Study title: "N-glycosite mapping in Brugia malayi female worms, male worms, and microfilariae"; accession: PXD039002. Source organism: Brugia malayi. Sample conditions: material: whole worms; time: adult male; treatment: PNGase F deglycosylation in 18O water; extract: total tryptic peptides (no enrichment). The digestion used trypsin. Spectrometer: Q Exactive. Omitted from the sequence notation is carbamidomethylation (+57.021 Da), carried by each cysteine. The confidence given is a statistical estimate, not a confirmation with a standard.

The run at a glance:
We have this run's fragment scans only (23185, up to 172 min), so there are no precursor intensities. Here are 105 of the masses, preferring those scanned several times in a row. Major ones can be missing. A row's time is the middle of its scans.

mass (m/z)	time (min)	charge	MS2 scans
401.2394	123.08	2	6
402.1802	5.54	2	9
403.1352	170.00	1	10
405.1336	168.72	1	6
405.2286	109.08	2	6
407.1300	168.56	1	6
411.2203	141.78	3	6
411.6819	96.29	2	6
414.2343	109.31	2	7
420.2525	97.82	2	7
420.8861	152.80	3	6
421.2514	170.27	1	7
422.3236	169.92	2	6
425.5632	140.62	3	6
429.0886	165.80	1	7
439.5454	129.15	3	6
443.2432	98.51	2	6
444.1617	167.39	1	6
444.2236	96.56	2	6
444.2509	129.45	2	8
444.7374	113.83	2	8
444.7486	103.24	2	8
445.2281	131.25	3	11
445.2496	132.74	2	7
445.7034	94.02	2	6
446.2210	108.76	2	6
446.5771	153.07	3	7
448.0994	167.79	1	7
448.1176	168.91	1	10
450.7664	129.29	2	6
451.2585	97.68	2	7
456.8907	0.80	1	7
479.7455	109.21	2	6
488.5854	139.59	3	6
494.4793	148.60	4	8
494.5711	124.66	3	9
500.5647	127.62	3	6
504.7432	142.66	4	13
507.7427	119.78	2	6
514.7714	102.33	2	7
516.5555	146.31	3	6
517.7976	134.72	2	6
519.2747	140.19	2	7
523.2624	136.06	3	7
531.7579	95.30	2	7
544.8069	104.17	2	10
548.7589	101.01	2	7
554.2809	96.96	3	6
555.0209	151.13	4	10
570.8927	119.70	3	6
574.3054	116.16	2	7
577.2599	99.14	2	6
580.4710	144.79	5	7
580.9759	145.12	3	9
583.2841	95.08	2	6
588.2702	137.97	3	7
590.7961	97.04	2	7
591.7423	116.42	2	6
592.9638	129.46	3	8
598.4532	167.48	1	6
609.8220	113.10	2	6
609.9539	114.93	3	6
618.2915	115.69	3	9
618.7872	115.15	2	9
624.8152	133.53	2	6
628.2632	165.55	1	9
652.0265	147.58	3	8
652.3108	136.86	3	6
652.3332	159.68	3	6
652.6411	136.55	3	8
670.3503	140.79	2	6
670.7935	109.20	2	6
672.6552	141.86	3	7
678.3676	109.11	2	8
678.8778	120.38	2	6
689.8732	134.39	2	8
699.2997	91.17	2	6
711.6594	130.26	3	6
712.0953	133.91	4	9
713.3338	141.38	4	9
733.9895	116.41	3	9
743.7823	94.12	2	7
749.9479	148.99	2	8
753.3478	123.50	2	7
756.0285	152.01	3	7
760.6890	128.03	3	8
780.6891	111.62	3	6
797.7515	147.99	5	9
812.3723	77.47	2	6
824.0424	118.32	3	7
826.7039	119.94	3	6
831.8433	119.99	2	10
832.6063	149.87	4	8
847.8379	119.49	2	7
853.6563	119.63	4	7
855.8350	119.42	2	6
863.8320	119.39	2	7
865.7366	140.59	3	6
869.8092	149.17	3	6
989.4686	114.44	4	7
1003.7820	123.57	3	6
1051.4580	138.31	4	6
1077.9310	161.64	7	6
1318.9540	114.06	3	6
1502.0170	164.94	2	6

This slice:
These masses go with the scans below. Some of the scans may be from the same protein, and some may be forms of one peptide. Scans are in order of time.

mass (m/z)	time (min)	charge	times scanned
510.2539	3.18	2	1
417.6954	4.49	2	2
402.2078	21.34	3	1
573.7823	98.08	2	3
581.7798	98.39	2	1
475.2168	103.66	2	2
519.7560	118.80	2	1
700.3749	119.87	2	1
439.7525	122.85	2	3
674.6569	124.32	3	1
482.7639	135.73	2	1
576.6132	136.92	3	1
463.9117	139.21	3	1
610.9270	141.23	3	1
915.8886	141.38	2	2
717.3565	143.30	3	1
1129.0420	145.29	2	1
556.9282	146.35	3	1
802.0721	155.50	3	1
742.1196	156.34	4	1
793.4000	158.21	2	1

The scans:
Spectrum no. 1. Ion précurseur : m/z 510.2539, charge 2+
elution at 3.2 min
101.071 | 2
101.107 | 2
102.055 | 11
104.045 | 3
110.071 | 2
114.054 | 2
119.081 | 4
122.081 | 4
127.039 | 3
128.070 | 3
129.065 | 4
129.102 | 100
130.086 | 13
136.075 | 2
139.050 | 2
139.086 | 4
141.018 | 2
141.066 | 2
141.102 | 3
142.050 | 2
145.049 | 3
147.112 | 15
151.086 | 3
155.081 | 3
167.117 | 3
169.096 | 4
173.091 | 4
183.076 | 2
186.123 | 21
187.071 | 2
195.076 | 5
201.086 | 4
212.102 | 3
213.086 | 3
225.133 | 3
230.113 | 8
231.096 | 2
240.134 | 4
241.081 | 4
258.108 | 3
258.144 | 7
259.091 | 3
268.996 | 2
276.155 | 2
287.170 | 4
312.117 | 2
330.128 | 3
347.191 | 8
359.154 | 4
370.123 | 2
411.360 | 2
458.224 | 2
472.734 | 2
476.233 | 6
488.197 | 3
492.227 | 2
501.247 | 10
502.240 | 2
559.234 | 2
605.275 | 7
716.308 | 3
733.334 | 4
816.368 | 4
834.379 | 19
Ions assigned: 147.112 -> y(1)+, 276.155 -> y(2)+, 347.191 -> y(3)+, 476.233 -> y(4)+, 605.275 -> y(5)+, 733.334 -> y(6)+, 834.379 -> y(7)+, 186.123 -> b(2)+, 287.170 -> b(3)+, 129.102 -> y(1)-H2O+, 130.086 -> y(1)-NH3+, 258.144 -> y(2)-H2O+, 458.224 -> y(4)-H2O+, 716.308 -> y(6)-NH3+, 816.368 -> y(7)-H2O+, 472.734 -> y(8)-H2O++, 169.096 -> b(2)-NH3+, 501.247 -> precursor-H2O++, 312.117 -> int(EEA-H2O), 330.128 -> int(EEA), 359.154 -> int(TQE), 488.197 -> int(TQEE), 101.071 -> immonium Q, 101.107 -> immonium K, 102.055 -> immonium E
Call: GKTQEEAEK
Match probability: 99%
Protein: Glucose-6-phosphate isomerase (bma-gpi-1, A0A0I9NC48)

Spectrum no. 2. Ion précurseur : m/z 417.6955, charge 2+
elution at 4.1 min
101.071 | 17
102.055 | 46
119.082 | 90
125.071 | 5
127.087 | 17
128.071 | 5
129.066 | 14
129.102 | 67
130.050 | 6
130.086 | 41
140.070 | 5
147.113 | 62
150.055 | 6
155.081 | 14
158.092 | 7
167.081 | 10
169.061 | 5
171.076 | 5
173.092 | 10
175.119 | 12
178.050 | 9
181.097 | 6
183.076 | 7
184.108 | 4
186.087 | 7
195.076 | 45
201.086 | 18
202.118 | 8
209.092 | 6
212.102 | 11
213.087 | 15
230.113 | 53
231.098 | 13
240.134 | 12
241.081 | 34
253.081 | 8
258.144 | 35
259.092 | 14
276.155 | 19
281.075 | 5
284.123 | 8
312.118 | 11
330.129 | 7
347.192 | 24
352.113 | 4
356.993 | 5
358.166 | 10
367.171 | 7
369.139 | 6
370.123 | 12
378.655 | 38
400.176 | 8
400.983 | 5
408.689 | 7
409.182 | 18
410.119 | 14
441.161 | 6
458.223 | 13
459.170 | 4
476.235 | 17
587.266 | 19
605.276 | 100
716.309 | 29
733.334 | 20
Against scan 1, the neutral mass is about 185.12 Da lighter. Shared peaks include scan 1's y(1)+, y(2)+, y(3)+, y(4)+, y(5)+ and y(6)+.
Ions assigned: 147.113 -> y(1)+, 276.155 -> y(2)+, 347.192 -> y(3)+, 476.235 -> y(4)+, 605.276 -> y(5)+, 733.334 -> y(6)+, 367.171 -> y(6)++, 230.113 -> b(2)+, 129.102 -> y(1)-H2O+, 130.086 -> y(1)-NH3+, 258.144 -> y(2)-H2O+, 458.223 -> y(4)-H2O+, 587.266 -> y(5)-H2O+, 716.309 -> y(6)-NH3+, 358.166 -> y(6)-H2O++, 212.102 -> b(2)-H2O+, 213.087 -> b(2)-NH3+, 202.118 -> a(2)+, 408.689 -> precursor-H2O++, 409.182 -> precursor-NH3++, 173.092 -> int(EA-CO), 183.076 -> int(EA-H2O), 201.086 -> int(EA), 231.098 -> int(EE-CO), 241.081 -> int(EE-H2O), 259.092 -> int(EE), 312.118 -> int(EEA-H2O), 330.129 -> int(EEA), 459.170 -> int(EEAE), 101.071 -> immonium Q, 102.055 -> immonium E
Call: TQEEAEK
Match probability: 99%
Protein: Glucose-6-phosphate isomerase (bma-gpi-1, A0A0I9NC48)

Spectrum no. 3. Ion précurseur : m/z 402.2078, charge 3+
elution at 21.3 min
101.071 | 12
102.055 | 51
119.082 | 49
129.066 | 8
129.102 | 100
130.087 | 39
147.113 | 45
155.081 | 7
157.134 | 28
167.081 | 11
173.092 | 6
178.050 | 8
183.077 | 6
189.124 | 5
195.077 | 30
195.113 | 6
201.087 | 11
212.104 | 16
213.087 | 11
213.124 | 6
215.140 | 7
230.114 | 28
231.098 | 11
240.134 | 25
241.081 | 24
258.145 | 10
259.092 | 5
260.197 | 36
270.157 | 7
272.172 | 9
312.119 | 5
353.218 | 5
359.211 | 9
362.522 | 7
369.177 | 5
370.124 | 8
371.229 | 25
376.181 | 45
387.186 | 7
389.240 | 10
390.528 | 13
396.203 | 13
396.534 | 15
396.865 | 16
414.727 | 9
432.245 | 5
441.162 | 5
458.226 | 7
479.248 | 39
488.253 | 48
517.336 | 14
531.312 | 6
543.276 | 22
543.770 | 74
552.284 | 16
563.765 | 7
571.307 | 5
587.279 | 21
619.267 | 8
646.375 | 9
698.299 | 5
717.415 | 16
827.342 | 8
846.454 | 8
Against scan 2, the neutral mass is about 370.23 Da heavier. Shared peaks include that scan's b(2)+ and y(1)+. Moved by the same mass, divided by the ion's charge: that scan's y(2)+ to 646.375 (y(5)+ here), y(3)+ to 717.415 (y(6)+ here), y(4)+ to 846.454 (y(7)+ here), y(6)++ to 552.284 (y(9)++ here).
Ions assigned: 147.113 -> y(1)+, 260.197 -> y(2)+, 389.240 -> y(3)+, 517.336 -> y(4)+, 646.375 -> y(5)+, 717.415 -> y(6)+, 359.211 -> y(6)++, 846.454 -> y(7)+, 488.253 -> y(8)++, 552.284 -> y(9)++, 230.114 -> b(2)+, 129.102 -> y(1)-H2O+, 130.087 -> y(1)-NH3+, 371.229 -> y(3)-H2O+, 414.727 -> y(7)-H2O++, 479.248 -> y(8)-H2O++, 543.276 -> y(9)-H2O++, 543.770 -> y(9)-NH3++, 212.104 -> b(2)-H2O+, 213.087 -> b(2)-NH3+, 396.203 -> precursor-H2O+++, 396.534 -> precursor-NH3+++, 173.092 -> int(EA-CO), 183.077 -> int(EA-H2O), 201.087 -> int(EA), 231.098 -> int(EE-CO), 240.134 -> int(EK-H2O), 241.081 -> int(EE-H2O), 258.145 -> int(EK), 259.092 -> int(EE), 369.177 -> int(EKE-H2O), 387.186 -> int(EKE), 458.226 -> int(EAEK), 101.071 -> immonium Q, 102.055 -> immonium E, 396.865 -> precursor-NH3+++ isotope
Call: TQEEAEKELK
Match probability: 99%
Protein: Glucose-6-phosphate isomerase (bma-gpi-1, A0A0I9NC48)

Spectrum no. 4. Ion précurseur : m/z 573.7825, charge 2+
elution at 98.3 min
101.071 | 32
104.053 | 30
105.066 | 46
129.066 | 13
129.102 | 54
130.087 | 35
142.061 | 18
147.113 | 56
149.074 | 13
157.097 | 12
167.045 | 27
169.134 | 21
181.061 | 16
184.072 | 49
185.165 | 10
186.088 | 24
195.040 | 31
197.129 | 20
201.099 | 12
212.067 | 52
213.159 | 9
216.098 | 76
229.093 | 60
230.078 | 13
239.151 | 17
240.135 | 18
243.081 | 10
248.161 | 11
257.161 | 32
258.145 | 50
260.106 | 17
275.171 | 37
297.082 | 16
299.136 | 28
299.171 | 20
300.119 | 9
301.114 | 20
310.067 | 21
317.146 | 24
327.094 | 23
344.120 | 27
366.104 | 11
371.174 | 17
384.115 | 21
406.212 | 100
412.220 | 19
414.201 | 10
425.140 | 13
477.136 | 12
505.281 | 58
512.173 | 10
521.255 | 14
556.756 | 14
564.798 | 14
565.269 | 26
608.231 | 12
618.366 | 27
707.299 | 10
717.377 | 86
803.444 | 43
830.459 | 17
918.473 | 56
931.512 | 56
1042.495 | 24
Ions assigned: 147.113 -> y(1)+, 275.171 -> y(2)+, 406.212 -> y(3)+, 505.281 -> y(4)+, 618.366 -> y(5)+, 803.444 -> y(7)+, 918.473 -> y(8)+, 229.093 -> b(2)+, 344.120 -> b(3)+, 129.102 -> y(1)-H2O+, 130.087 -> y(1)-NH3+, 257.161 -> y(2)-H2O+, 258.145 -> y(2)-NH3+, 212.067 -> b(2)-NH3+, 327.094 -> b(3)-NH3+, 384.115 -> b(4)-NH3+, 512.173 -> b(5)-NH3+, 201.099 -> a(2)+, 565.269 -> precursor-NH3++, 185.165 -> int(IV-CO), 186.088 -> int(GQ), 213.159 -> int(IV), 230.078 -> int(ND), 260.106 -> int(MQ), 299.171 -> int(GQI), 301.114 -> int(DGQ), 414.201 -> int(DGQI), 101.071 -> immonium Q, 104.053 -> immonium M
Call: NNDGQIVMQK
Match probability: 99%
Protein: Major allergen (Bm7385, A0A4E9FMS9)

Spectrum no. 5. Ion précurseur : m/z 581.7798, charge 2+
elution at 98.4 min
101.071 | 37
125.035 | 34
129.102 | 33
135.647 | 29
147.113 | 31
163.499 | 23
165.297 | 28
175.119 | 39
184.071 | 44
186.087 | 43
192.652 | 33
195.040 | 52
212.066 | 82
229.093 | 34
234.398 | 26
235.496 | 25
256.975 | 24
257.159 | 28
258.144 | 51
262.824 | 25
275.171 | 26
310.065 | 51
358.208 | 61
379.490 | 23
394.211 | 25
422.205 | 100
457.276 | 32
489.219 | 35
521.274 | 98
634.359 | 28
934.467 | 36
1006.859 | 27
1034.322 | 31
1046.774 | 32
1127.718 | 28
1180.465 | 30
Against scan 4, the neutral mass is about 15.99 Da heavier. Shared peaks include that scan's b(2)+, y(1)+ and y(2)+. Shifted by that mass: scan 4's y(3)+ to 422.205, y(4)+ to 521.274, y(5)+ to 634.359, y(8)+ to 934.467.
Ions assigned: 147.113 -> y(1)+, 275.171 -> y(2)+, 422.205 -> y(3)+, 521.274 -> y(4)+, 634.359 -> y(5)+, 934.467 -> y(8)+, 229.093 -> b(2)+, 129.102 -> y(1)-H2O+, 257.159 -> y(2)-H2O+, 258.144 -> y(2)-NH3+, 358.208 -> y(3)-CH4SO+, 457.276 -> y(4)-CH4SO+, 212.066 -> b(2)-NH3+, 101.071 -> immonium Q
Call: NNDGQIVM[+15.9949]QK
Match probability: 99%
Protein: Major allergen (Bm7385, A0A4E9FMS9)

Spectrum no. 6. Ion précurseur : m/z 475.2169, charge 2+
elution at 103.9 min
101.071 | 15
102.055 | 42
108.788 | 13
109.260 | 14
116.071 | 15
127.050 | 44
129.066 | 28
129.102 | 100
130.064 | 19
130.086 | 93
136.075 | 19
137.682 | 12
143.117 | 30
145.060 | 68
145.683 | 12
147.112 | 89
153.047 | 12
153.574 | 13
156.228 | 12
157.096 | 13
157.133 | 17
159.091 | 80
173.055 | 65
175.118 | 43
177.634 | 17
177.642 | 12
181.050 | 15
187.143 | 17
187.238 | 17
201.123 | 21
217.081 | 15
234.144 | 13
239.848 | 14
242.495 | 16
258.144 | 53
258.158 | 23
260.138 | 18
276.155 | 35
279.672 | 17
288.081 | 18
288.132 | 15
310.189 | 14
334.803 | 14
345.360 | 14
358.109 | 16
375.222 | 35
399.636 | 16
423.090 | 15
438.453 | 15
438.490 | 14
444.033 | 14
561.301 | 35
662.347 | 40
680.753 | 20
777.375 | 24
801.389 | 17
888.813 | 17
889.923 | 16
Ions assigned: 147.112 -> y(1)+, 276.155 -> y(2)+, 375.222 -> y(3)+, 561.301 -> y(4)+, 662.347 -> y(5)+, 777.375 -> y(6)+, 173.055 -> b(2)+, 288.081 -> b(3)+, 129.102 -> y(1)-H2O+, 130.086 -> y(1)-NH3+, 258.144 -> y(2)-H2O+, 145.060 -> a(2)+, 217.081 -> int(DT), 260.138 -> int(TW-CO), 288.132 -> int(TW), 102.055 -> immonium E, 159.091 -> immonium W
Call: DGDTWVEK
Match probability: 99%
Protein: Major allergen (Bm7385, A0A4E9FMS9)

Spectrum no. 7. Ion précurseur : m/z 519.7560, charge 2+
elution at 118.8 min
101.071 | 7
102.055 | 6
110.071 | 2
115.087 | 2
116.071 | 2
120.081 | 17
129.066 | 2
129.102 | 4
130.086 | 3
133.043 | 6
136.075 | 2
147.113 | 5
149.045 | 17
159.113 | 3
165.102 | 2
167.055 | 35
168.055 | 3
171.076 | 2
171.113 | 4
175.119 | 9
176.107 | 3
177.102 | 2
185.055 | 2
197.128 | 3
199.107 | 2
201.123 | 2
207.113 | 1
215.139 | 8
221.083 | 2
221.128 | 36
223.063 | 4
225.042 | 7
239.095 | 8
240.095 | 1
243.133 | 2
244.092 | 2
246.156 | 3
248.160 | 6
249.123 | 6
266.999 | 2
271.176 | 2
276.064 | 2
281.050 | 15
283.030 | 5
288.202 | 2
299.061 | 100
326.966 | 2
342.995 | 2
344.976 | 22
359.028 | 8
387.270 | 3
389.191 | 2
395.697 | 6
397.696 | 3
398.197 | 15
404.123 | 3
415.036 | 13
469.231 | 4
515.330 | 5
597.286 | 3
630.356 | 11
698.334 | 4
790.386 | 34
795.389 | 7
Ions assigned: 175.119 -> y(1)+, 288.202 -> y(2)+, 387.270 -> y(3)+, 515.330 -> y(4)+, 630.356 -> y(5)+, 790.386 -> y(6)+, 395.697 -> y(6)++, 469.231 -> y(7)++, 249.123 -> b(2)+, 271.176 -> y(2)-NH3+, 221.128 -> a(2)+, 404.123 -> int(CDQ), 101.071 -> immonium Q, 120.081 -> immonium F, 133.043 -> immonium C(cam)
Call: TFCDQVIR
Match probability: 99%
Protein: Glucose-6-phosphate isomerase (bma-gpi-1, A0A0I9NC48)

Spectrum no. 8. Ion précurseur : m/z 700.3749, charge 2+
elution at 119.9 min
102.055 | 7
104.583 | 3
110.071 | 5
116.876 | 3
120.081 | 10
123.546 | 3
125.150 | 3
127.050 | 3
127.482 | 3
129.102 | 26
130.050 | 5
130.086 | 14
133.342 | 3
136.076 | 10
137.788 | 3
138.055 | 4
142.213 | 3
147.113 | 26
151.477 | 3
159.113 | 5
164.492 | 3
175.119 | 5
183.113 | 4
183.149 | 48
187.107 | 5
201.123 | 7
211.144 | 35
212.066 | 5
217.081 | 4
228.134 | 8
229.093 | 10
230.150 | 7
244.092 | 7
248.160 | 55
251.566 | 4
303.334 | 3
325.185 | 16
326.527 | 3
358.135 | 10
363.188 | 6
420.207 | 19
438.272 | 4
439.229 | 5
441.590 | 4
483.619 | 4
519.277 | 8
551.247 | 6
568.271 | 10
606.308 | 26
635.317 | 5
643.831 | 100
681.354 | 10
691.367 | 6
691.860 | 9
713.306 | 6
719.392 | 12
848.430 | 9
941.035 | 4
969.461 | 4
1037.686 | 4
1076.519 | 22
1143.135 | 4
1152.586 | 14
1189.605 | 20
Ions assigned: 147.113 -> y(1)+, 248.160 -> y(2)+, 363.188 -> y(3)+, 420.207 -> y(4)+, 519.277 -> y(5)+, 606.308 -> y(6)+, 719.392 -> y(7)+, 848.430 -> y(8)+, 1076.519 -> y(10)+, 1189.605 -> y(11)+, 643.831 -> y(12)++, 211.144 -> b(2)+, 438.272 -> b(4)+, 681.354 -> b(6)+, 1152.586 -> b(11)+, 129.102 -> y(1)-H2O+, 130.086 -> y(1)-NH3+, 230.150 -> y(2)-H2O+, 635.317 -> y(12)-NH3++, 183.149 -> a(2)+, 691.367 -> precursor-H2O++, 691.860 -> precursor-NH3++, 159.113 -> int(SV-CO), 183.113 -> int(IS-H2O), 187.107 -> int(SV), 201.123 -> int(IS), 217.081 -> int(DT), 228.134 -> int(LN), 229.093 -> int(NN), 244.092 -> int(NE), 325.185 -> int(PLN), 358.135 -> int(NNE), 439.229 -> int(PLNN), 568.271 -> int(PLNNE), 102.055 -> immonium E
Call: IPLNNEISVGDTK
Match probability: 99%
Protein: Major allergen (Bm7385, A0A4E9FMS9)

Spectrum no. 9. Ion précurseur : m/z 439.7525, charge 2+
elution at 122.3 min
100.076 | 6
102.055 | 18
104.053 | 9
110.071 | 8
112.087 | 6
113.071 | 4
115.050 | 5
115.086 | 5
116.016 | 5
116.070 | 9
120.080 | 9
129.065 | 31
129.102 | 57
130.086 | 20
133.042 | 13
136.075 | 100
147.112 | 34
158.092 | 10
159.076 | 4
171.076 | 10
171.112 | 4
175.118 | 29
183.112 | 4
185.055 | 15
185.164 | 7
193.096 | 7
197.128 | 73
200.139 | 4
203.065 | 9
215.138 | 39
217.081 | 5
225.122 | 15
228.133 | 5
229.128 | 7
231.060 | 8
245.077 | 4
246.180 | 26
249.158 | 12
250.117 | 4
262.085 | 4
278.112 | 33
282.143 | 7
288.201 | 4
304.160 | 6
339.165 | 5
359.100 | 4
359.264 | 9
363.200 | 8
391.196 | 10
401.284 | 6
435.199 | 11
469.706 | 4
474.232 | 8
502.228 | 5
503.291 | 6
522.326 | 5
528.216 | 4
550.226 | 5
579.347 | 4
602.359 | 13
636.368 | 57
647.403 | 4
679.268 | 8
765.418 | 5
Ions assigned: 147.112 -> y(1)+, 246.180 -> y(2)+, 359.264 -> y(3)+, 522.326 -> y(4)+, 579.347 -> y(5)+, 636.368 -> y(6)+, 129.102 -> y(1)-H2O+, 130.086 -> y(1)-NH3+, 225.122 -> b(2)-H2O+, 282.143 -> b(3)-H2O+, 339.165 -> b(4)-H2O+, 502.228 -> b(5)-H2O+, 102.055 -> a(1)+, 215.138 -> a(2)+, 228.133 -> int(IGG), 278.112 -> int(GGY), 391.196 -> int(IGGY), 136.075 -> immonium Y
Call: EIGGYIVK
Match probability: 99%
Protein: Major allergen (Bm7385, A0A4E9FMS9)

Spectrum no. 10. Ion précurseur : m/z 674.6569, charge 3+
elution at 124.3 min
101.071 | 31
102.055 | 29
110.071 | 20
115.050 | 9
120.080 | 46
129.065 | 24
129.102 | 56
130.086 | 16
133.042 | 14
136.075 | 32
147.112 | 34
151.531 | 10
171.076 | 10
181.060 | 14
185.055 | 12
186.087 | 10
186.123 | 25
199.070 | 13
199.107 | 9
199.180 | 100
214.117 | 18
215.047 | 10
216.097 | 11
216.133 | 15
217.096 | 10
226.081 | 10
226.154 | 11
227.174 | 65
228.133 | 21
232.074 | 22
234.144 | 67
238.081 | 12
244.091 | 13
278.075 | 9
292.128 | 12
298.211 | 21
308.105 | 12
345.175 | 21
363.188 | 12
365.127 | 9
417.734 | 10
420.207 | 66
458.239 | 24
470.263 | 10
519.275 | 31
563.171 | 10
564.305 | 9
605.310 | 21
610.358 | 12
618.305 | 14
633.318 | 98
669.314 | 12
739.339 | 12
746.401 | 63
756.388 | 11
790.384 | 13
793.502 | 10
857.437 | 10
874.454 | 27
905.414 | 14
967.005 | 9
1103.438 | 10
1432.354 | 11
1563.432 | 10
Ions assigned: 147.112 -> y(1)+, 234.144 -> y(2)+, 363.188 -> y(3)+, 420.207 -> y(4)+, 519.275 -> y(5)+, 633.318 -> y(6)+, 746.401 -> y(7)+, 874.454 -> y(8)+, 227.174 -> b(2)+, 298.211 -> b(3)+, 458.239 -> b(4)+, 605.310 -> b(5)+, 790.384 -> b(7)+, 905.414 -> b(8)+, 129.102 -> y(1)-H2O+, 130.086 -> y(1)-NH3+, 216.133 -> y(2)-H2O+, 345.175 -> y(3)-H2O+, 857.437 -> y(8)-NH3+, 199.180 -> a(2)+, 186.087 -> int(GQ), 186.123 -> int(NV-CO), 214.117 -> int(NV), 216.097 -> int(QD-CO), 228.133 -> int(IN), 232.074 -> int(AC), 244.091 -> int(QD), 308.105 -> int(CF), 365.127 -> int(CFG), 101.071 -> immonium Q, 102.055 -> immonium E, 120.080 -> immonium F, 133.042 -> immonium C(cam)
Call: LIACFGQDNEQINVGESK
Match probability: 99%
Protein: Major allergen (Bm7385, A0A4E9FMS9)

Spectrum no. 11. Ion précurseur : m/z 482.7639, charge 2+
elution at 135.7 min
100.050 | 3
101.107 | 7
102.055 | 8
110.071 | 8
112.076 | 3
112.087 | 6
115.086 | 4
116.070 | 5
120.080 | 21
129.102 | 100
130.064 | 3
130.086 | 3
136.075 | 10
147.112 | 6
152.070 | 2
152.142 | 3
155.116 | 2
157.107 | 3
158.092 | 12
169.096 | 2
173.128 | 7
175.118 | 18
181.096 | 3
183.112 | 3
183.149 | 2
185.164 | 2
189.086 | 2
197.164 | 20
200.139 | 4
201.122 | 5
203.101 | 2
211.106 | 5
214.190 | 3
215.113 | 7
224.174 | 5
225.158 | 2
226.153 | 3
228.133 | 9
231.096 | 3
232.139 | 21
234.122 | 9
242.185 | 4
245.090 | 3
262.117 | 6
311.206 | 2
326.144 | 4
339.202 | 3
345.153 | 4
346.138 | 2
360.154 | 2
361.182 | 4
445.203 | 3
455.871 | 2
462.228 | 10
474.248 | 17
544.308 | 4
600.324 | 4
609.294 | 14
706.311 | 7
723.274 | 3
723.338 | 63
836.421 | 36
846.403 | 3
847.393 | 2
Ions assigned: 175.118 -> y(1)+, 232.139 -> y(2)+, 361.182 -> y(3)+, 462.228 -> y(4)+, 609.294 -> y(5)+, 723.338 -> y(6)+, 836.421 -> y(7)+, 242.185 -> b(2)+, 157.107 -> y(1)-H2O+, 158.092 -> y(1)-NH3+, 215.113 -> y(2)-NH3+, 445.203 -> y(4)-NH3+, 706.311 -> y(6)-NH3+, 224.174 -> b(2)-H2O+, 225.158 -> b(2)-NH3+, 339.202 -> b(3)-NH3+, 101.107 -> a(1)+, 214.190 -> a(2)+, 474.248 -> precursor-NH3++, 200.139 -> int(IN-CO), 203.101 -> int(TE-CO), 228.133 -> int(IN), 231.096 -> int(TE), 234.122 -> int(NF-CO), 262.117 -> int(NF), 102.055 -> immonium E, 112.087 -> immonium R-NH3, 120.080 -> immonium F
Call: KINFTEGR
Match probability: 99%
Protein: Glucose-6-phosphate isomerase (bma-gpi-1, A0A0I9NC48)

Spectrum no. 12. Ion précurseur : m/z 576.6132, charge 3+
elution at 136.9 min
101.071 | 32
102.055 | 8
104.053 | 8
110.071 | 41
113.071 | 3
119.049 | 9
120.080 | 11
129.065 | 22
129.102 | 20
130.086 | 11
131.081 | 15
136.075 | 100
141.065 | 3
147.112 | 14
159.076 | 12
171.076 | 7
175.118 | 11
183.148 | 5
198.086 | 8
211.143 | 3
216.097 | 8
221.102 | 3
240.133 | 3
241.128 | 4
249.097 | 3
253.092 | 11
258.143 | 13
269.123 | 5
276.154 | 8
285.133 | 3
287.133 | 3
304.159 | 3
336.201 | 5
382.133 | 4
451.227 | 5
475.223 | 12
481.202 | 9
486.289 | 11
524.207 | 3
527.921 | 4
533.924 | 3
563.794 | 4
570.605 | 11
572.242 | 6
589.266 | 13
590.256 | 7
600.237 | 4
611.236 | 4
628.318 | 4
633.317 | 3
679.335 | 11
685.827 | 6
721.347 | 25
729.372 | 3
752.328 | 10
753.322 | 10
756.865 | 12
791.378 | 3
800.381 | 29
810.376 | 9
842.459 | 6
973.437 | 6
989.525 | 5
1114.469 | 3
Ions assigned: 147.112 -> y(1)+, 276.154 -> y(2)+, 486.289 -> y(4)+, 729.372 -> y(6)+, 842.459 -> y(7)+, 989.525 -> y(8)+, 563.794 -> y(9)++, 628.318 -> y(10)++, 685.827 -> y(11)++, 721.347 -> y(12)++, 756.865 -> y(13)++, 800.381 -> y(14)++, 533.924 -> y(14)+++, 129.065 -> b(2)+, 216.097 -> b(3)+, 287.133 -> b(4)+, 129.102 -> y(1)-H2O+, 130.086 -> y(1)-NH3+, 258.143 -> y(2)-H2O+, 791.378 -> y(14)-H2O++, 198.086 -> b(3)-H2O+, 269.123 -> b(4)-H2O+, 101.071 -> a(2)+, 570.605 -> precursor-H2O+++, 131.081 -> int(AS-CO), 141.065 -> int(AS-H2O), 159.076 -> int(AS), 183.148 -> int(PI-CO), 211.143 -> int(PI), 285.133 -> int(HF), 382.133 -> int(DEH), 102.055 -> immonium E, 110.071 -> immonium H, 120.080 -> immonium F
Call: GASAADEHFLNEPIEK
Match probability: 99%
Protein: Glucose-6-phosphate isomerase (bma-gpi-1, A0A0I9NC48)
Apparently also in the isolation window: VVHDIDMYYNGNER, 3+, precursor 575.59. Ions: 175.118 -> y(1)+, 304.159 -> y(2)+, 336.201 -> b(3)+, 451.227 -> b(4)+, 475.223 -> y(4)+, 589.266 -> y(5)+, 679.335 -> b(6)+, 752.328 -> y(6)+, 810.376 -> b(7)+, 973.437 -> b(8)+

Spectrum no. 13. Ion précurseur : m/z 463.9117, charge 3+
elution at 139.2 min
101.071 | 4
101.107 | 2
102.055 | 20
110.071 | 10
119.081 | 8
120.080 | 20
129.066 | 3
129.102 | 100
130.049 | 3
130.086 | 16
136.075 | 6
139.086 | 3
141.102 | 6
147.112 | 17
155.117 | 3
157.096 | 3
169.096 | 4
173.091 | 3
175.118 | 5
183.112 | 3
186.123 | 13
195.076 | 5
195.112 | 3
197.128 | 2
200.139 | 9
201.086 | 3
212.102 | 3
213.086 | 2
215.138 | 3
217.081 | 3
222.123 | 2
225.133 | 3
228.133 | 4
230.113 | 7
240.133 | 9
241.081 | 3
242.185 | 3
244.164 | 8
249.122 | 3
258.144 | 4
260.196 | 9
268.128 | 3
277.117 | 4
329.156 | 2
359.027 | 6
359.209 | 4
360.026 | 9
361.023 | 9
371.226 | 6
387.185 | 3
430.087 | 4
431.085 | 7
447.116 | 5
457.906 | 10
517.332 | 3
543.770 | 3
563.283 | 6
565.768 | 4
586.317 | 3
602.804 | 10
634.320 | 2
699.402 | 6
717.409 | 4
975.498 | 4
Relative to scan 3, this peptide measures about 185.11 Da heavier. Shared peaks include scan 3's y(1)+, y(2)+, y(4)+, y(6)+ and y(6)++.
Ions assigned: 147.112 -> y(1)+, 260.196 -> y(2)+, 517.332 -> y(4)+, 717.409 -> y(6)+, 359.209 -> y(6)++, 975.498 -> y(8)+, 602.804 -> y(10)++, 186.123 -> b(2)+, 565.768 -> b(10)++, 129.102 -> y(1)-H2O+, 130.086 -> y(1)-NH3+, 242.185 -> y(2)-H2O+, 371.226 -> y(3)-H2O+, 699.402 -> y(6)-H2O+, 543.770 -> y(9)-NH3++, 169.096 -> b(2)-NH3+, 457.906 -> precursor-H2O+++, 387.185 -> int(EKE), 101.071 -> immonium Q, 101.107 -> immonium K, 102.055 -> immonium E
Call: GKTQEEAEKELK
Match probability: 99%
Protein: Glucose-6-phosphate isomerase (bma-gpi-1, A0A0I9NC48)

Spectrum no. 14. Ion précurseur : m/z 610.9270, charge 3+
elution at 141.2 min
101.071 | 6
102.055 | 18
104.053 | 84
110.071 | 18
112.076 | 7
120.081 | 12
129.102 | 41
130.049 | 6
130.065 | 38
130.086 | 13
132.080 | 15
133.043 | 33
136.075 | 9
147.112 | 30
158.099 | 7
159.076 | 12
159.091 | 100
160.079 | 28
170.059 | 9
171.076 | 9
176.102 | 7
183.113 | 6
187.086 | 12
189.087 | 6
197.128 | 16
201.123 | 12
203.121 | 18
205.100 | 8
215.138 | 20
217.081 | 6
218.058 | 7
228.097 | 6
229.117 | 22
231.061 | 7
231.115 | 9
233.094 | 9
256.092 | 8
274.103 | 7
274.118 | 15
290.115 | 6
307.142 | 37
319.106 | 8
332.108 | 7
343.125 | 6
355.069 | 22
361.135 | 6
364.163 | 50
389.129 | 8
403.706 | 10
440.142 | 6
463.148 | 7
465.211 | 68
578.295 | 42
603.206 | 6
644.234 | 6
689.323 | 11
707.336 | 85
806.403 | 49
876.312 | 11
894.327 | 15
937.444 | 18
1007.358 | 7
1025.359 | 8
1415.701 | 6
Ions assigned: 147.112 -> y(1)+, 307.142 -> y(2)+, 364.163 -> y(3)+, 465.211 -> y(4)+, 578.295 -> y(5)+, 707.336 -> y(6)+, 806.403 -> y(7)+, 403.706 -> y(7)++, 937.444 -> y(8)+, 233.094 -> b(2)+, 463.148 -> b(4)+, 894.327 -> b(8)+, 1025.359 -> b(9)+, 129.102 -> y(1)-H2O+, 130.086 -> y(1)-NH3+, 290.115 -> y(2)-NH3+, 689.323 -> y(6)-H2O+, 603.206 -> b(6)-H2O+, 876.312 -> b(8)-H2O+, 1007.358 -> b(9)-H2O+, 205.100 -> a(2)+, 159.076 -> int(GT), 171.076 -> int(TS-H2O), 189.087 -> int(TS), 197.128 -> int(IT-H2O), 201.123 -> int(VE-CO), 203.121 -> int(MV-CO), 215.138 -> int(IT), 217.081 -> int(TD), 218.058 -> int(GC), 229.117 -> int(VE), 231.061 -> int(DD), 231.115 -> int(MV), 256.092 -> int(DGT-H2O), 274.103 -> int(DGT), 274.118 -> int(SW), 319.106 -> int(TGC), 332.108 -> int(TDD), 361.135 -> int(DGTS), 389.129 -> int(TDDG), 102.055 -> immonium E, 104.053 -> immonium M, 133.043 -> immonium C(cam), 159.091 -> immonium W
Call: MTDDGTSWMVEITGCK
Match probability: 99%
Protein: Major allergen (Bm7385, A0A4E9FMS9)

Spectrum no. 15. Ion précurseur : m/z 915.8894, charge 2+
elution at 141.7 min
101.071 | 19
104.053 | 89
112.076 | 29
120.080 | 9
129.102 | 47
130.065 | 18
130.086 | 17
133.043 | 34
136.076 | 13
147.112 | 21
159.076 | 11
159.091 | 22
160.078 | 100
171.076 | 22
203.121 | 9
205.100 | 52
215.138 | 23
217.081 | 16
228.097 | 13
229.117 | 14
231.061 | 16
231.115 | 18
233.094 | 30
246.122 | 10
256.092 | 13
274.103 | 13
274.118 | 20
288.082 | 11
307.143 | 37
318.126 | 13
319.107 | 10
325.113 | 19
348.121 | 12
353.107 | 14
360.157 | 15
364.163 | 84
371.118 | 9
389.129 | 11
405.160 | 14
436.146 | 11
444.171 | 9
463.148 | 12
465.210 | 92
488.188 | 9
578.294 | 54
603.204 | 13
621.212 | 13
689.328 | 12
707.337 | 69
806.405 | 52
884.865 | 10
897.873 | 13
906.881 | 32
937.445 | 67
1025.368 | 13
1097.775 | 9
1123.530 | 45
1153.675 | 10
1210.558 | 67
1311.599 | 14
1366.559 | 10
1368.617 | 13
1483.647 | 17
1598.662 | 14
The same neutral mass as scan 14, in a different charge state and at about the same time. Shared peaks include that scan's y(1)+, y(2)+, y(3)+, y(4)+, y(5)+, y(6)+, y(7)+ and y(8)+.
Ions assigned: 147.112 -> y(1)+, 307.143 -> y(2)+, 364.163 -> y(3)+, 465.210 -> y(4)+, 578.294 -> y(5)+, 707.337 -> y(6)+, 806.405 -> y(7)+, 937.445 -> y(8)+, 1123.530 -> y(9)+, 1210.558 -> y(10)+, 1311.599 -> y(11)+, 1368.617 -> y(12)+, 1483.647 -> y(13)+, 1598.662 -> y(14)+, 233.094 -> b(2)+, 348.121 -> b(3)+, 463.148 -> b(4)+, 621.212 -> b(6)+, 1025.368 -> b(9)+, 1366.559 -> b(12)+, 129.102 -> y(1)-H2O+, 130.086 -> y(1)-NH3+, 689.328 -> y(6)-H2O+, 603.204 -> b(6)-H2O+, 205.100 -> a(2)+, 906.881 -> precursor-H2O++, 159.076 -> int(GT), 203.121 -> int(MV-CO), 215.138 -> int(IT), 217.081 -> int(TD), 229.117 -> int(VE), 231.061 -> int(DD), 231.115 -> int(MV), 246.122 -> int(SW-CO), 256.092 -> int(DGT-H2O), 274.103 -> int(DGT), 274.118 -> int(SW), 288.082 -> int(DDG), 318.126 -> int(WM), 319.107 -> int(TGC), 360.157 -> int(MVE), 389.129 -> int(TDDG), 405.160 -> int(SWM), 104.053 -> immonium M, 133.043 -> immonium C(cam), 159.091 -> immonium W
Call: MTDDGTSWMVEITGCK
Match probability: 99%
Protein: Major allergen (Bm7385, A0A4E9FMS9)

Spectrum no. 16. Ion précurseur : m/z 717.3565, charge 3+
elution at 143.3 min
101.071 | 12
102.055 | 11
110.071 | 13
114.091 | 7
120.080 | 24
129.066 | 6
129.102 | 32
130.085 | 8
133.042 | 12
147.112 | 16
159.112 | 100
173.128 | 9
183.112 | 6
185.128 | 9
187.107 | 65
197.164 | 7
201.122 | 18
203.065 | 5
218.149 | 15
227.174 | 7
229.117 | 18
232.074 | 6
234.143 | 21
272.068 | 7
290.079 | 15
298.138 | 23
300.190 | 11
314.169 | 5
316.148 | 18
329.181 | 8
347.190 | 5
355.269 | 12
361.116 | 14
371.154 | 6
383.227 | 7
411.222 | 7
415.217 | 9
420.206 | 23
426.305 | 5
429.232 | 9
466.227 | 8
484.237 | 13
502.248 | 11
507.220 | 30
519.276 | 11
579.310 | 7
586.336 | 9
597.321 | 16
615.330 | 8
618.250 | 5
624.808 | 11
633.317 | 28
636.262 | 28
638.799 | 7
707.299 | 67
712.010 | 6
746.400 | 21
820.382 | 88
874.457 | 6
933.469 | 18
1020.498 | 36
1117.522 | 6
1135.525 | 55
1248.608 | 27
Compared with scan 10, this peptide measures about 128.10 Da heavier. Recurring here: that scan's y(1)+, y(2)+, y(4)+, y(5)+, y(6)+, y(7)+ and y(8)+. Shifted by that mass: that scan's b(2)+ to 355.269 (b(3)+ here), b(3)+ to 426.305 (b(4)+ here), b(4)+ to 586.336 (b(5)+ here).
Ions assigned: 147.112 -> y(1)+, 234.143 -> y(2)+, 420.206 -> y(4)+, 519.276 -> y(5)+, 633.317 -> y(6)+, 746.400 -> y(7)+, 874.457 -> y(8)+, 355.269 -> b(3)+, 426.305 -> b(4)+, 586.336 -> b(5)+, 638.799 -> b(11)++, 129.102 -> y(1)-H2O+, 130.085 -> y(1)-NH3+, 101.071 -> immonium Q, 102.055 -> immonium E, 120.080 -> immonium F, 133.042 -> immonium C(cam)
Call: KLIACFGQDNEQINVGESK
Match probability: 99%
Protein: Major allergen (Bm7385, A0A4E9FMS9)
Apparently also in the isolation window: SVIDSILAECEAK, 2+, precursor 717.86. Ions: 187.107 -> b(2)+, 218.149 -> y(2)+, 300.190 -> b(3)+, 347.190 -> y(3)+, 415.217 -> b(4)+, 502.248 -> b(5)+, 507.220 -> y(4)+, 615.330 -> b(6)+, 636.262 -> y(5)+, 707.299 -> y(6)+, 820.382 -> y(7)+, 933.469 -> y(8)+, 1020.498 -> y(9)+, 1135.525 -> y(10)+, 1248.608 -> y(11)+

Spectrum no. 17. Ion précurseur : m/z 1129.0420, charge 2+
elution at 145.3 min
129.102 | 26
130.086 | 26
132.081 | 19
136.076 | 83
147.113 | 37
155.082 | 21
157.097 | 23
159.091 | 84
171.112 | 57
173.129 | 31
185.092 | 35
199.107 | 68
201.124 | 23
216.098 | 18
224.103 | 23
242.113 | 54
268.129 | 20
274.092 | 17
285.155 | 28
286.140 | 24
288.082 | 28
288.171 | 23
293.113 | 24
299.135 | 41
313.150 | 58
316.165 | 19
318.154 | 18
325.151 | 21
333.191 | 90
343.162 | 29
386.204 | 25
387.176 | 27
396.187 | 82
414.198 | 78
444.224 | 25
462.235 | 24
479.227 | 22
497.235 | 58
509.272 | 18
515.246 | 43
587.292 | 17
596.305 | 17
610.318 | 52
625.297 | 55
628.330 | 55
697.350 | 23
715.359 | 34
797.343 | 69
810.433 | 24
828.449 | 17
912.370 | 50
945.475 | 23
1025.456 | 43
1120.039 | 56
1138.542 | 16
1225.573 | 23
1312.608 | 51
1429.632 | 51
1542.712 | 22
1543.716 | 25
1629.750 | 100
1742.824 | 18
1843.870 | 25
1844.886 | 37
Ions assigned: 147.113 -> y(1)+, 333.191 -> y(2)+, 462.235 -> y(3)+, 625.297 -> y(4)+, 797.343 -> y(6)+, 912.370 -> y(7)+, 1025.456 -> y(8)+, 1138.542 -> y(9)+, 1225.573 -> y(10)+, 1312.608 -> y(11)+, 199.107 -> b(2)+, 286.140 -> b(3)+, 343.162 -> b(4)+, 414.198 -> b(5)+, 515.246 -> b(6)+, 628.330 -> b(7)+, 715.359 -> b(8)+, 828.449 -> b(9)+, 129.102 -> y(1)-H2O+, 130.086 -> y(1)-NH3+, 316.165 -> y(2)-NH3+, 444.224 -> y(3)-H2O+, 268.129 -> b(3)-H2O+, 325.151 -> b(4)-H2O+, 396.187 -> b(5)-H2O+, 497.235 -> b(6)-H2O+, 610.318 -> b(7)-H2O+, 697.350 -> b(8)-H2O+, 810.433 -> b(9)-H2O+, 171.112 -> a(2)+, 386.204 -> a(5)+, 157.097 -> int(PS-CO), 173.129 -> int(IS-CO), 185.092 -> int(PS), 201.124 -> int(IS), 216.098 -> int(SGA), 224.103 -> int(PSG-H2O), 242.113 -> int(PSG), 288.082 -> int(DGD), 293.113 -> int(YE), 313.150 -> int(PSGA), 136.076 -> immonium Y, 159.091 -> immonium W
Call: TPSGATISIN[+0.9840]SSIIDGDYEWK isolated at M+2
Match probability: 90%
Protein: Major allergen (Bm7385, A0A4E9FMS9)

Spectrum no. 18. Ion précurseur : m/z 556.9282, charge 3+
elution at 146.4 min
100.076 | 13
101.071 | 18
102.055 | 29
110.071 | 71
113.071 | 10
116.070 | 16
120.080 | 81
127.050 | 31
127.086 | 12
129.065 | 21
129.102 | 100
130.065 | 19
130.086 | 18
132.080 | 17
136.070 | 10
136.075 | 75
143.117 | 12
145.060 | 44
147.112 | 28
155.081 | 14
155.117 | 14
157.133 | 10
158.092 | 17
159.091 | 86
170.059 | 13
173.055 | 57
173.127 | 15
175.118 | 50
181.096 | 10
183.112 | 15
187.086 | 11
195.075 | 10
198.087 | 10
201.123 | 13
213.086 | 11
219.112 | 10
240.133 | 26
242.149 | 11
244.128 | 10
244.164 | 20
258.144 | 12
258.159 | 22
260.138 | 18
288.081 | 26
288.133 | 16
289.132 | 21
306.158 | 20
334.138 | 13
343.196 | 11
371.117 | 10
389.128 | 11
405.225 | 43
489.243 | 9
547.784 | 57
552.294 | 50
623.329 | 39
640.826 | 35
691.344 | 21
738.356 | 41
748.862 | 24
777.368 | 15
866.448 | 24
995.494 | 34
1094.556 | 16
Against scan 6, the neutral mass is about 719.34 Da heavier. Shared peaks include scan 6's b(2)+ and b(3)+. Shifted by that mass: that scan's y(1)+ to 866.448 (y(7)+ here), y(2)+ to 995.494 (y(8)+ here), y(3)+ to 1094.556 (y(9)+ here).
Ions assigned: 175.118 -> y(1)+, 306.158 -> y(2)+, 405.225 -> y(3)+, 552.294 -> y(4)+, 623.329 -> y(5)+, 738.356 -> y(6)+, 866.448 -> y(7)+, 995.494 -> y(8)+, 1094.556 -> y(9)+, 547.784 -> y(9)++, 640.826 -> y(10)++, 691.344 -> y(11)++, 748.862 -> y(12)++, 777.368 -> y(13)++, 173.055 -> b(2)+, 288.081 -> b(3)+, 389.128 -> b(4)+, 158.092 -> y(1)-NH3+, 289.132 -> y(2)-NH3+, 489.243 -> y(8)-H2O++, 371.117 -> b(4)-H2O+, 145.060 -> a(2)+, 219.112 -> int(AF), 240.133 -> int(EK-H2O), 244.128 -> int(KD), 258.144 -> int(EK), 260.138 -> int(TW-CO), 288.133 -> int(TW), 334.138 -> int(DAF), 102.055 -> immonium E, 120.080 -> immonium F, 159.091 -> immonium W
Call: DGDTWVEKDAFVMR
Match probability: 99%
Protein: Major allergen (Bm7385, A0A4E9FMS9)

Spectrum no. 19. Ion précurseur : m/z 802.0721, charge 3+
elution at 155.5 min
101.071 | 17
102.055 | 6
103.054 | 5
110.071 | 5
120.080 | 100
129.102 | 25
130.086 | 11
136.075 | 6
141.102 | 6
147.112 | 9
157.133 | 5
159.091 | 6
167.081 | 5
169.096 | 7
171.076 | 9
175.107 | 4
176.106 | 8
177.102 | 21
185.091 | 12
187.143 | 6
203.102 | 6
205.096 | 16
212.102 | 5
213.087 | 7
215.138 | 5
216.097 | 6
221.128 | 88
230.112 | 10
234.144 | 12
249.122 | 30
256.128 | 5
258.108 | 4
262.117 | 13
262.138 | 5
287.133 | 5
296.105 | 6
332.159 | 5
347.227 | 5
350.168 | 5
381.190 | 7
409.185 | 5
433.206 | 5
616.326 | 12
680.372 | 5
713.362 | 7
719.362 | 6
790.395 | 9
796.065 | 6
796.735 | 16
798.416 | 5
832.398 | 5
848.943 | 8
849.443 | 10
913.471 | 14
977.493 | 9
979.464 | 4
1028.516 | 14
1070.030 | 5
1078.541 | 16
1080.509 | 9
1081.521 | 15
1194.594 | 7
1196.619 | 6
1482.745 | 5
Ions assigned: 147.112 -> y(1)+, 234.144 -> y(2)+, 347.227 -> y(3)+, 680.372 -> y(5)+, 1196.619 -> y(10)+, 1482.745 -> y(13)+, 798.416 -> y(14)++, 848.943 -> y(15)++, 913.471 -> y(16)++, 977.493 -> y(17)++, 1078.541 -> y(19)++, 719.362 -> y(19)+++, 249.122 -> b(2)+, 350.168 -> b(3)+, 129.102 -> y(1)-H2O+, 130.086 -> y(1)-NH3+, 1070.030 -> y(19)-NH3++, 332.159 -> b(3)-H2O+, 433.206 -> b(4)-H2O+, 221.128 -> a(2)+, 796.065 -> precursor-H2O+++, 175.107 -> int(TT-CO), 185.091 -> int(TT-H2O), 187.143 -> int(TI-CO), 203.102 -> int(TT), 212.102 -> int(TQ-H2O), 215.138 -> int(TI), 216.097 -> int(TN), 230.112 -> int(TQ), 258.108 -> int(QE), 287.133 -> int(TNA), 101.071 -> immonium Q, 102.055 -> immonium E, 120.080 -> immonium F, 159.091 -> immonium W, 849.443 -> y(15)++ isotope
Call: TFTTQETITNATSAKEWFLSK
Match probability: 99%
Protein: Glucose-6-phosphate isomerase (bma-gpi-1, A0A0I9NC48)

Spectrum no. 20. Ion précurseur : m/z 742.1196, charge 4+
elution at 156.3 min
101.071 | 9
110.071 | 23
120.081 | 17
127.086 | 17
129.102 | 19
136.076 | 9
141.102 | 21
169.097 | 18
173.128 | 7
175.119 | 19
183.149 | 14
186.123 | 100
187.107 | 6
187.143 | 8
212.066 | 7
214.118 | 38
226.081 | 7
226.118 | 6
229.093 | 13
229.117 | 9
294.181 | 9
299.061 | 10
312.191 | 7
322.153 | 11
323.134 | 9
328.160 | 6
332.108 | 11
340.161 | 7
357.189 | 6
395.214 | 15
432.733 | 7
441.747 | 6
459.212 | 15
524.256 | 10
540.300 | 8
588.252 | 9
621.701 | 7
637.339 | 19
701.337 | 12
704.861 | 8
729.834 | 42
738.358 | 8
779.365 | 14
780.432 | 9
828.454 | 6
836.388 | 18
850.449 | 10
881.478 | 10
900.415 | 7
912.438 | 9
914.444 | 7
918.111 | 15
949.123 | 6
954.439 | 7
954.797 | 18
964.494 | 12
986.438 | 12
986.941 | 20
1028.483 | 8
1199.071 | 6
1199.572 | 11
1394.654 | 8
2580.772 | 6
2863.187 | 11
Ions assigned: 175.119 -> y(1)+, 322.153 -> y(2)+, 459.212 -> y(3)+, 588.252 -> y(4)+, 701.337 -> y(5)+, 914.444 -> y(7)+, 1028.483 -> y(8)+, 729.834 -> y(12)++, 779.365 -> y(13)++, 836.388 -> y(14)++, 900.415 -> y(15)++, 986.438 -> y(17)++, 918.111 -> y(24)+++, 214.118 -> b(2)+, 328.160 -> b(3)+, 780.432 -> b(7)+, 881.478 -> b(8)+, 704.861 -> b(13)++, 395.214 -> y(3)-CH4SO+, 524.256 -> y(4)-CH4SO+, 637.339 -> y(5)-CH4SO+, 850.449 -> y(7)-CH4SO+, 964.494 -> y(8)-CH4SO+, 1394.654 -> y(12)-CH4SO+, 954.439 -> y(17)-CH4SO++, 432.733 -> b(8)-NH3++, 186.123 -> a(2)+, 229.093 -> int(NN), 229.117 -> int(LD), 294.181 -> int(PLT-H2O), 312.191 -> int(PLT), 332.108 -> int(TDD), 357.189 -> int(NNK), 540.300 -> int(PLTLD), 101.071 -> immonium Q, 110.071 -> immonium H, 986.941 -> y(17)++ isotope
Call: NVNNKPLTLDGQNVTDDVNNVLEHM[+15.9949]R
Match probability: 99%
Protein: Glucose-6-phosphate isomerase (bma-gpi-1, A0A0I9NC48)

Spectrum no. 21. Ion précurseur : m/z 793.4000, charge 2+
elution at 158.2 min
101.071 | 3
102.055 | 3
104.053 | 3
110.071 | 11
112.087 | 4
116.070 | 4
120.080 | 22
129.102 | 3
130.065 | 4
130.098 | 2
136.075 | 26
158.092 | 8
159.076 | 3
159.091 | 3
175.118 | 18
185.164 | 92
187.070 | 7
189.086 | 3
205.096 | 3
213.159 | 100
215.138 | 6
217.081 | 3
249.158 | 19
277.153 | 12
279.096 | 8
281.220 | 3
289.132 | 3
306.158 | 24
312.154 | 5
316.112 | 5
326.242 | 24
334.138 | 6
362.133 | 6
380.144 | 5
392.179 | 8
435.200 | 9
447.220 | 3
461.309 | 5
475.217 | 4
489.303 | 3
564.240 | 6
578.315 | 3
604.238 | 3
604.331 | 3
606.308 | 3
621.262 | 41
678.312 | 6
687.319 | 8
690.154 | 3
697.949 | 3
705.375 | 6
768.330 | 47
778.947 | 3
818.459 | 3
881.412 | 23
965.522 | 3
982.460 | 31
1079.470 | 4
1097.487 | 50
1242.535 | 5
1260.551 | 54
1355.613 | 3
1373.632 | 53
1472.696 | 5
Ions assigned: 175.118 -> y(1)+, 306.158 -> y(2)+, 435.200 -> y(3)+, 564.240 -> y(4)+, 621.262 -> y(5)+, 768.330 -> y(6)+, 881.412 -> y(7)+, 982.460 -> y(8)+, 1097.487 -> y(9)+, 1260.551 -> y(10)+, 1373.632 -> y(11)+, 687.319 -> y(11)++, 1472.696 -> y(12)+, 213.159 -> b(2)+, 326.242 -> b(3)+, 489.303 -> b(4)+, 604.331 -> b(5)+, 705.375 -> b(6)+, 818.459 -> b(7)+, 965.522 -> b(8)+, 158.092 -> y(1)-NH3+, 289.132 -> y(2)-NH3+, 604.238 -> y(5)-NH3+, 1079.470 -> y(9)-H2O+, 1242.535 -> y(10)-H2O+, 1355.613 -> y(11)-H2O+, 678.312 -> y(11)-H2O++, 185.164 -> a(2)+, 461.309 -> a(4)+, 159.076 -> int(GE-CO), 187.070 -> int(GE), 189.086 -> int(DT-CO), 205.096 -> int(FG), 215.138 -> int(TL), 217.081 -> int(DT), 249.158 -> int(LY-CO), 277.153 -> int(LY), 279.096 -> int(YD), 316.112 -> int(GEE), 334.138 -> int(FGE), 362.133 -> int(YDT-H2O), 380.144 -> int(YDT), 392.179 -> int(LYD), 447.220 -> int(LFGE), 102.055 -> immonium E, 104.053 -> immonium M, 112.087 -> immonium R-NH3, 120.080 -> immonium F, 136.075 -> immonium Y
Call: IVLYDTLFGEEMR
Match probability: 99%
Protein: CAAX prenyl protease (Bma-fce-1, A0A4E9FFB0)

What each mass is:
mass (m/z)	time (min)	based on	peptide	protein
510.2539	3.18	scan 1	GKTQEEAEK	bma-gpi-1
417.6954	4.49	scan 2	TQEEAEK	bma-gpi-1
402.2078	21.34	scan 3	TQEEAEKELK	bma-gpi-1
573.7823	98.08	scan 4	NNDGQIVMQK	Major allergen (A0A4E9FMS9)
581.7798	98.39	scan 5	NNDGQIVM[+15.9949]QK	Major allergen (A0A4E9FMS9)
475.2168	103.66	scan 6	DGDTWVEK	Major allergen (A0A4E9FMS9)
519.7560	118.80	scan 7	TFCDQVIR	bma-gpi-1
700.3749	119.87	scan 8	IPLNNEISVGDTK	Major allergen (A0A4E9FMS9)
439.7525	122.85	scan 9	EIGGYIVK	Major allergen (A0A4E9FMS9)
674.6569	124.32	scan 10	LIACFGQDNEQINVGESK	Major allergen (A0A4E9FMS9)
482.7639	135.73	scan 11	KINFTEGR	bma-gpi-1
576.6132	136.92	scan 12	GASAADEHFLNEPIEK	bma-gpi-1
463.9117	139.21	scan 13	GKTQEEAEKELK	bma-gpi-1
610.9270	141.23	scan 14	MTDDGTSWMVEITGCK	Major allergen (A0A4E9FMS9)
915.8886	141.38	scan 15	MTDDGTSWMVEITGCK	Major allergen (A0A4E9FMS9)
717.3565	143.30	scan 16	KLIACFGQDNEQINVGESK	Major allergen (A0A4E9FMS9)
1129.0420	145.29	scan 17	TPSGATISIN[+0.9840]SSIIDGDYEWK isolated at M+2	Major allergen (A0A4E9FMS9)
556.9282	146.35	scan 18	DGDTWVEKDAFVMR	Major allergen (A0A4E9FMS9)
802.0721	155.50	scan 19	TFTTQETITNATSAKEWFLSK	bma-gpi-1
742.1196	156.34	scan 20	NVNNKPLTLDGQNVTDDVNNVLEHM[+15.9949]R	bma-gpi-1
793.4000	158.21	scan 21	IVLYDTLFGEEMR	Bma-fce-1

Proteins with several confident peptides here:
- Scans 1, 2, 3, 7, 11, 12, 13, 19 and 20: 9 peptides of Glucose-6-phosphate isomerase (bma-gpi-1, A0A0I9NC48). These scans cover residues 460-467, 476-509, 582-602, 669-684 and 809-820 of its 927 residues.
- Scans 4, 5, 6, 8, 9, 10, 14, 15, 16, 17 and 18: 9 peptides of Major allergen (Bm7385, A0A4E9FMS9). These scans cover residues 27-40, 43-79, 83-92, 125-151 and 222-234 of its 257 residues.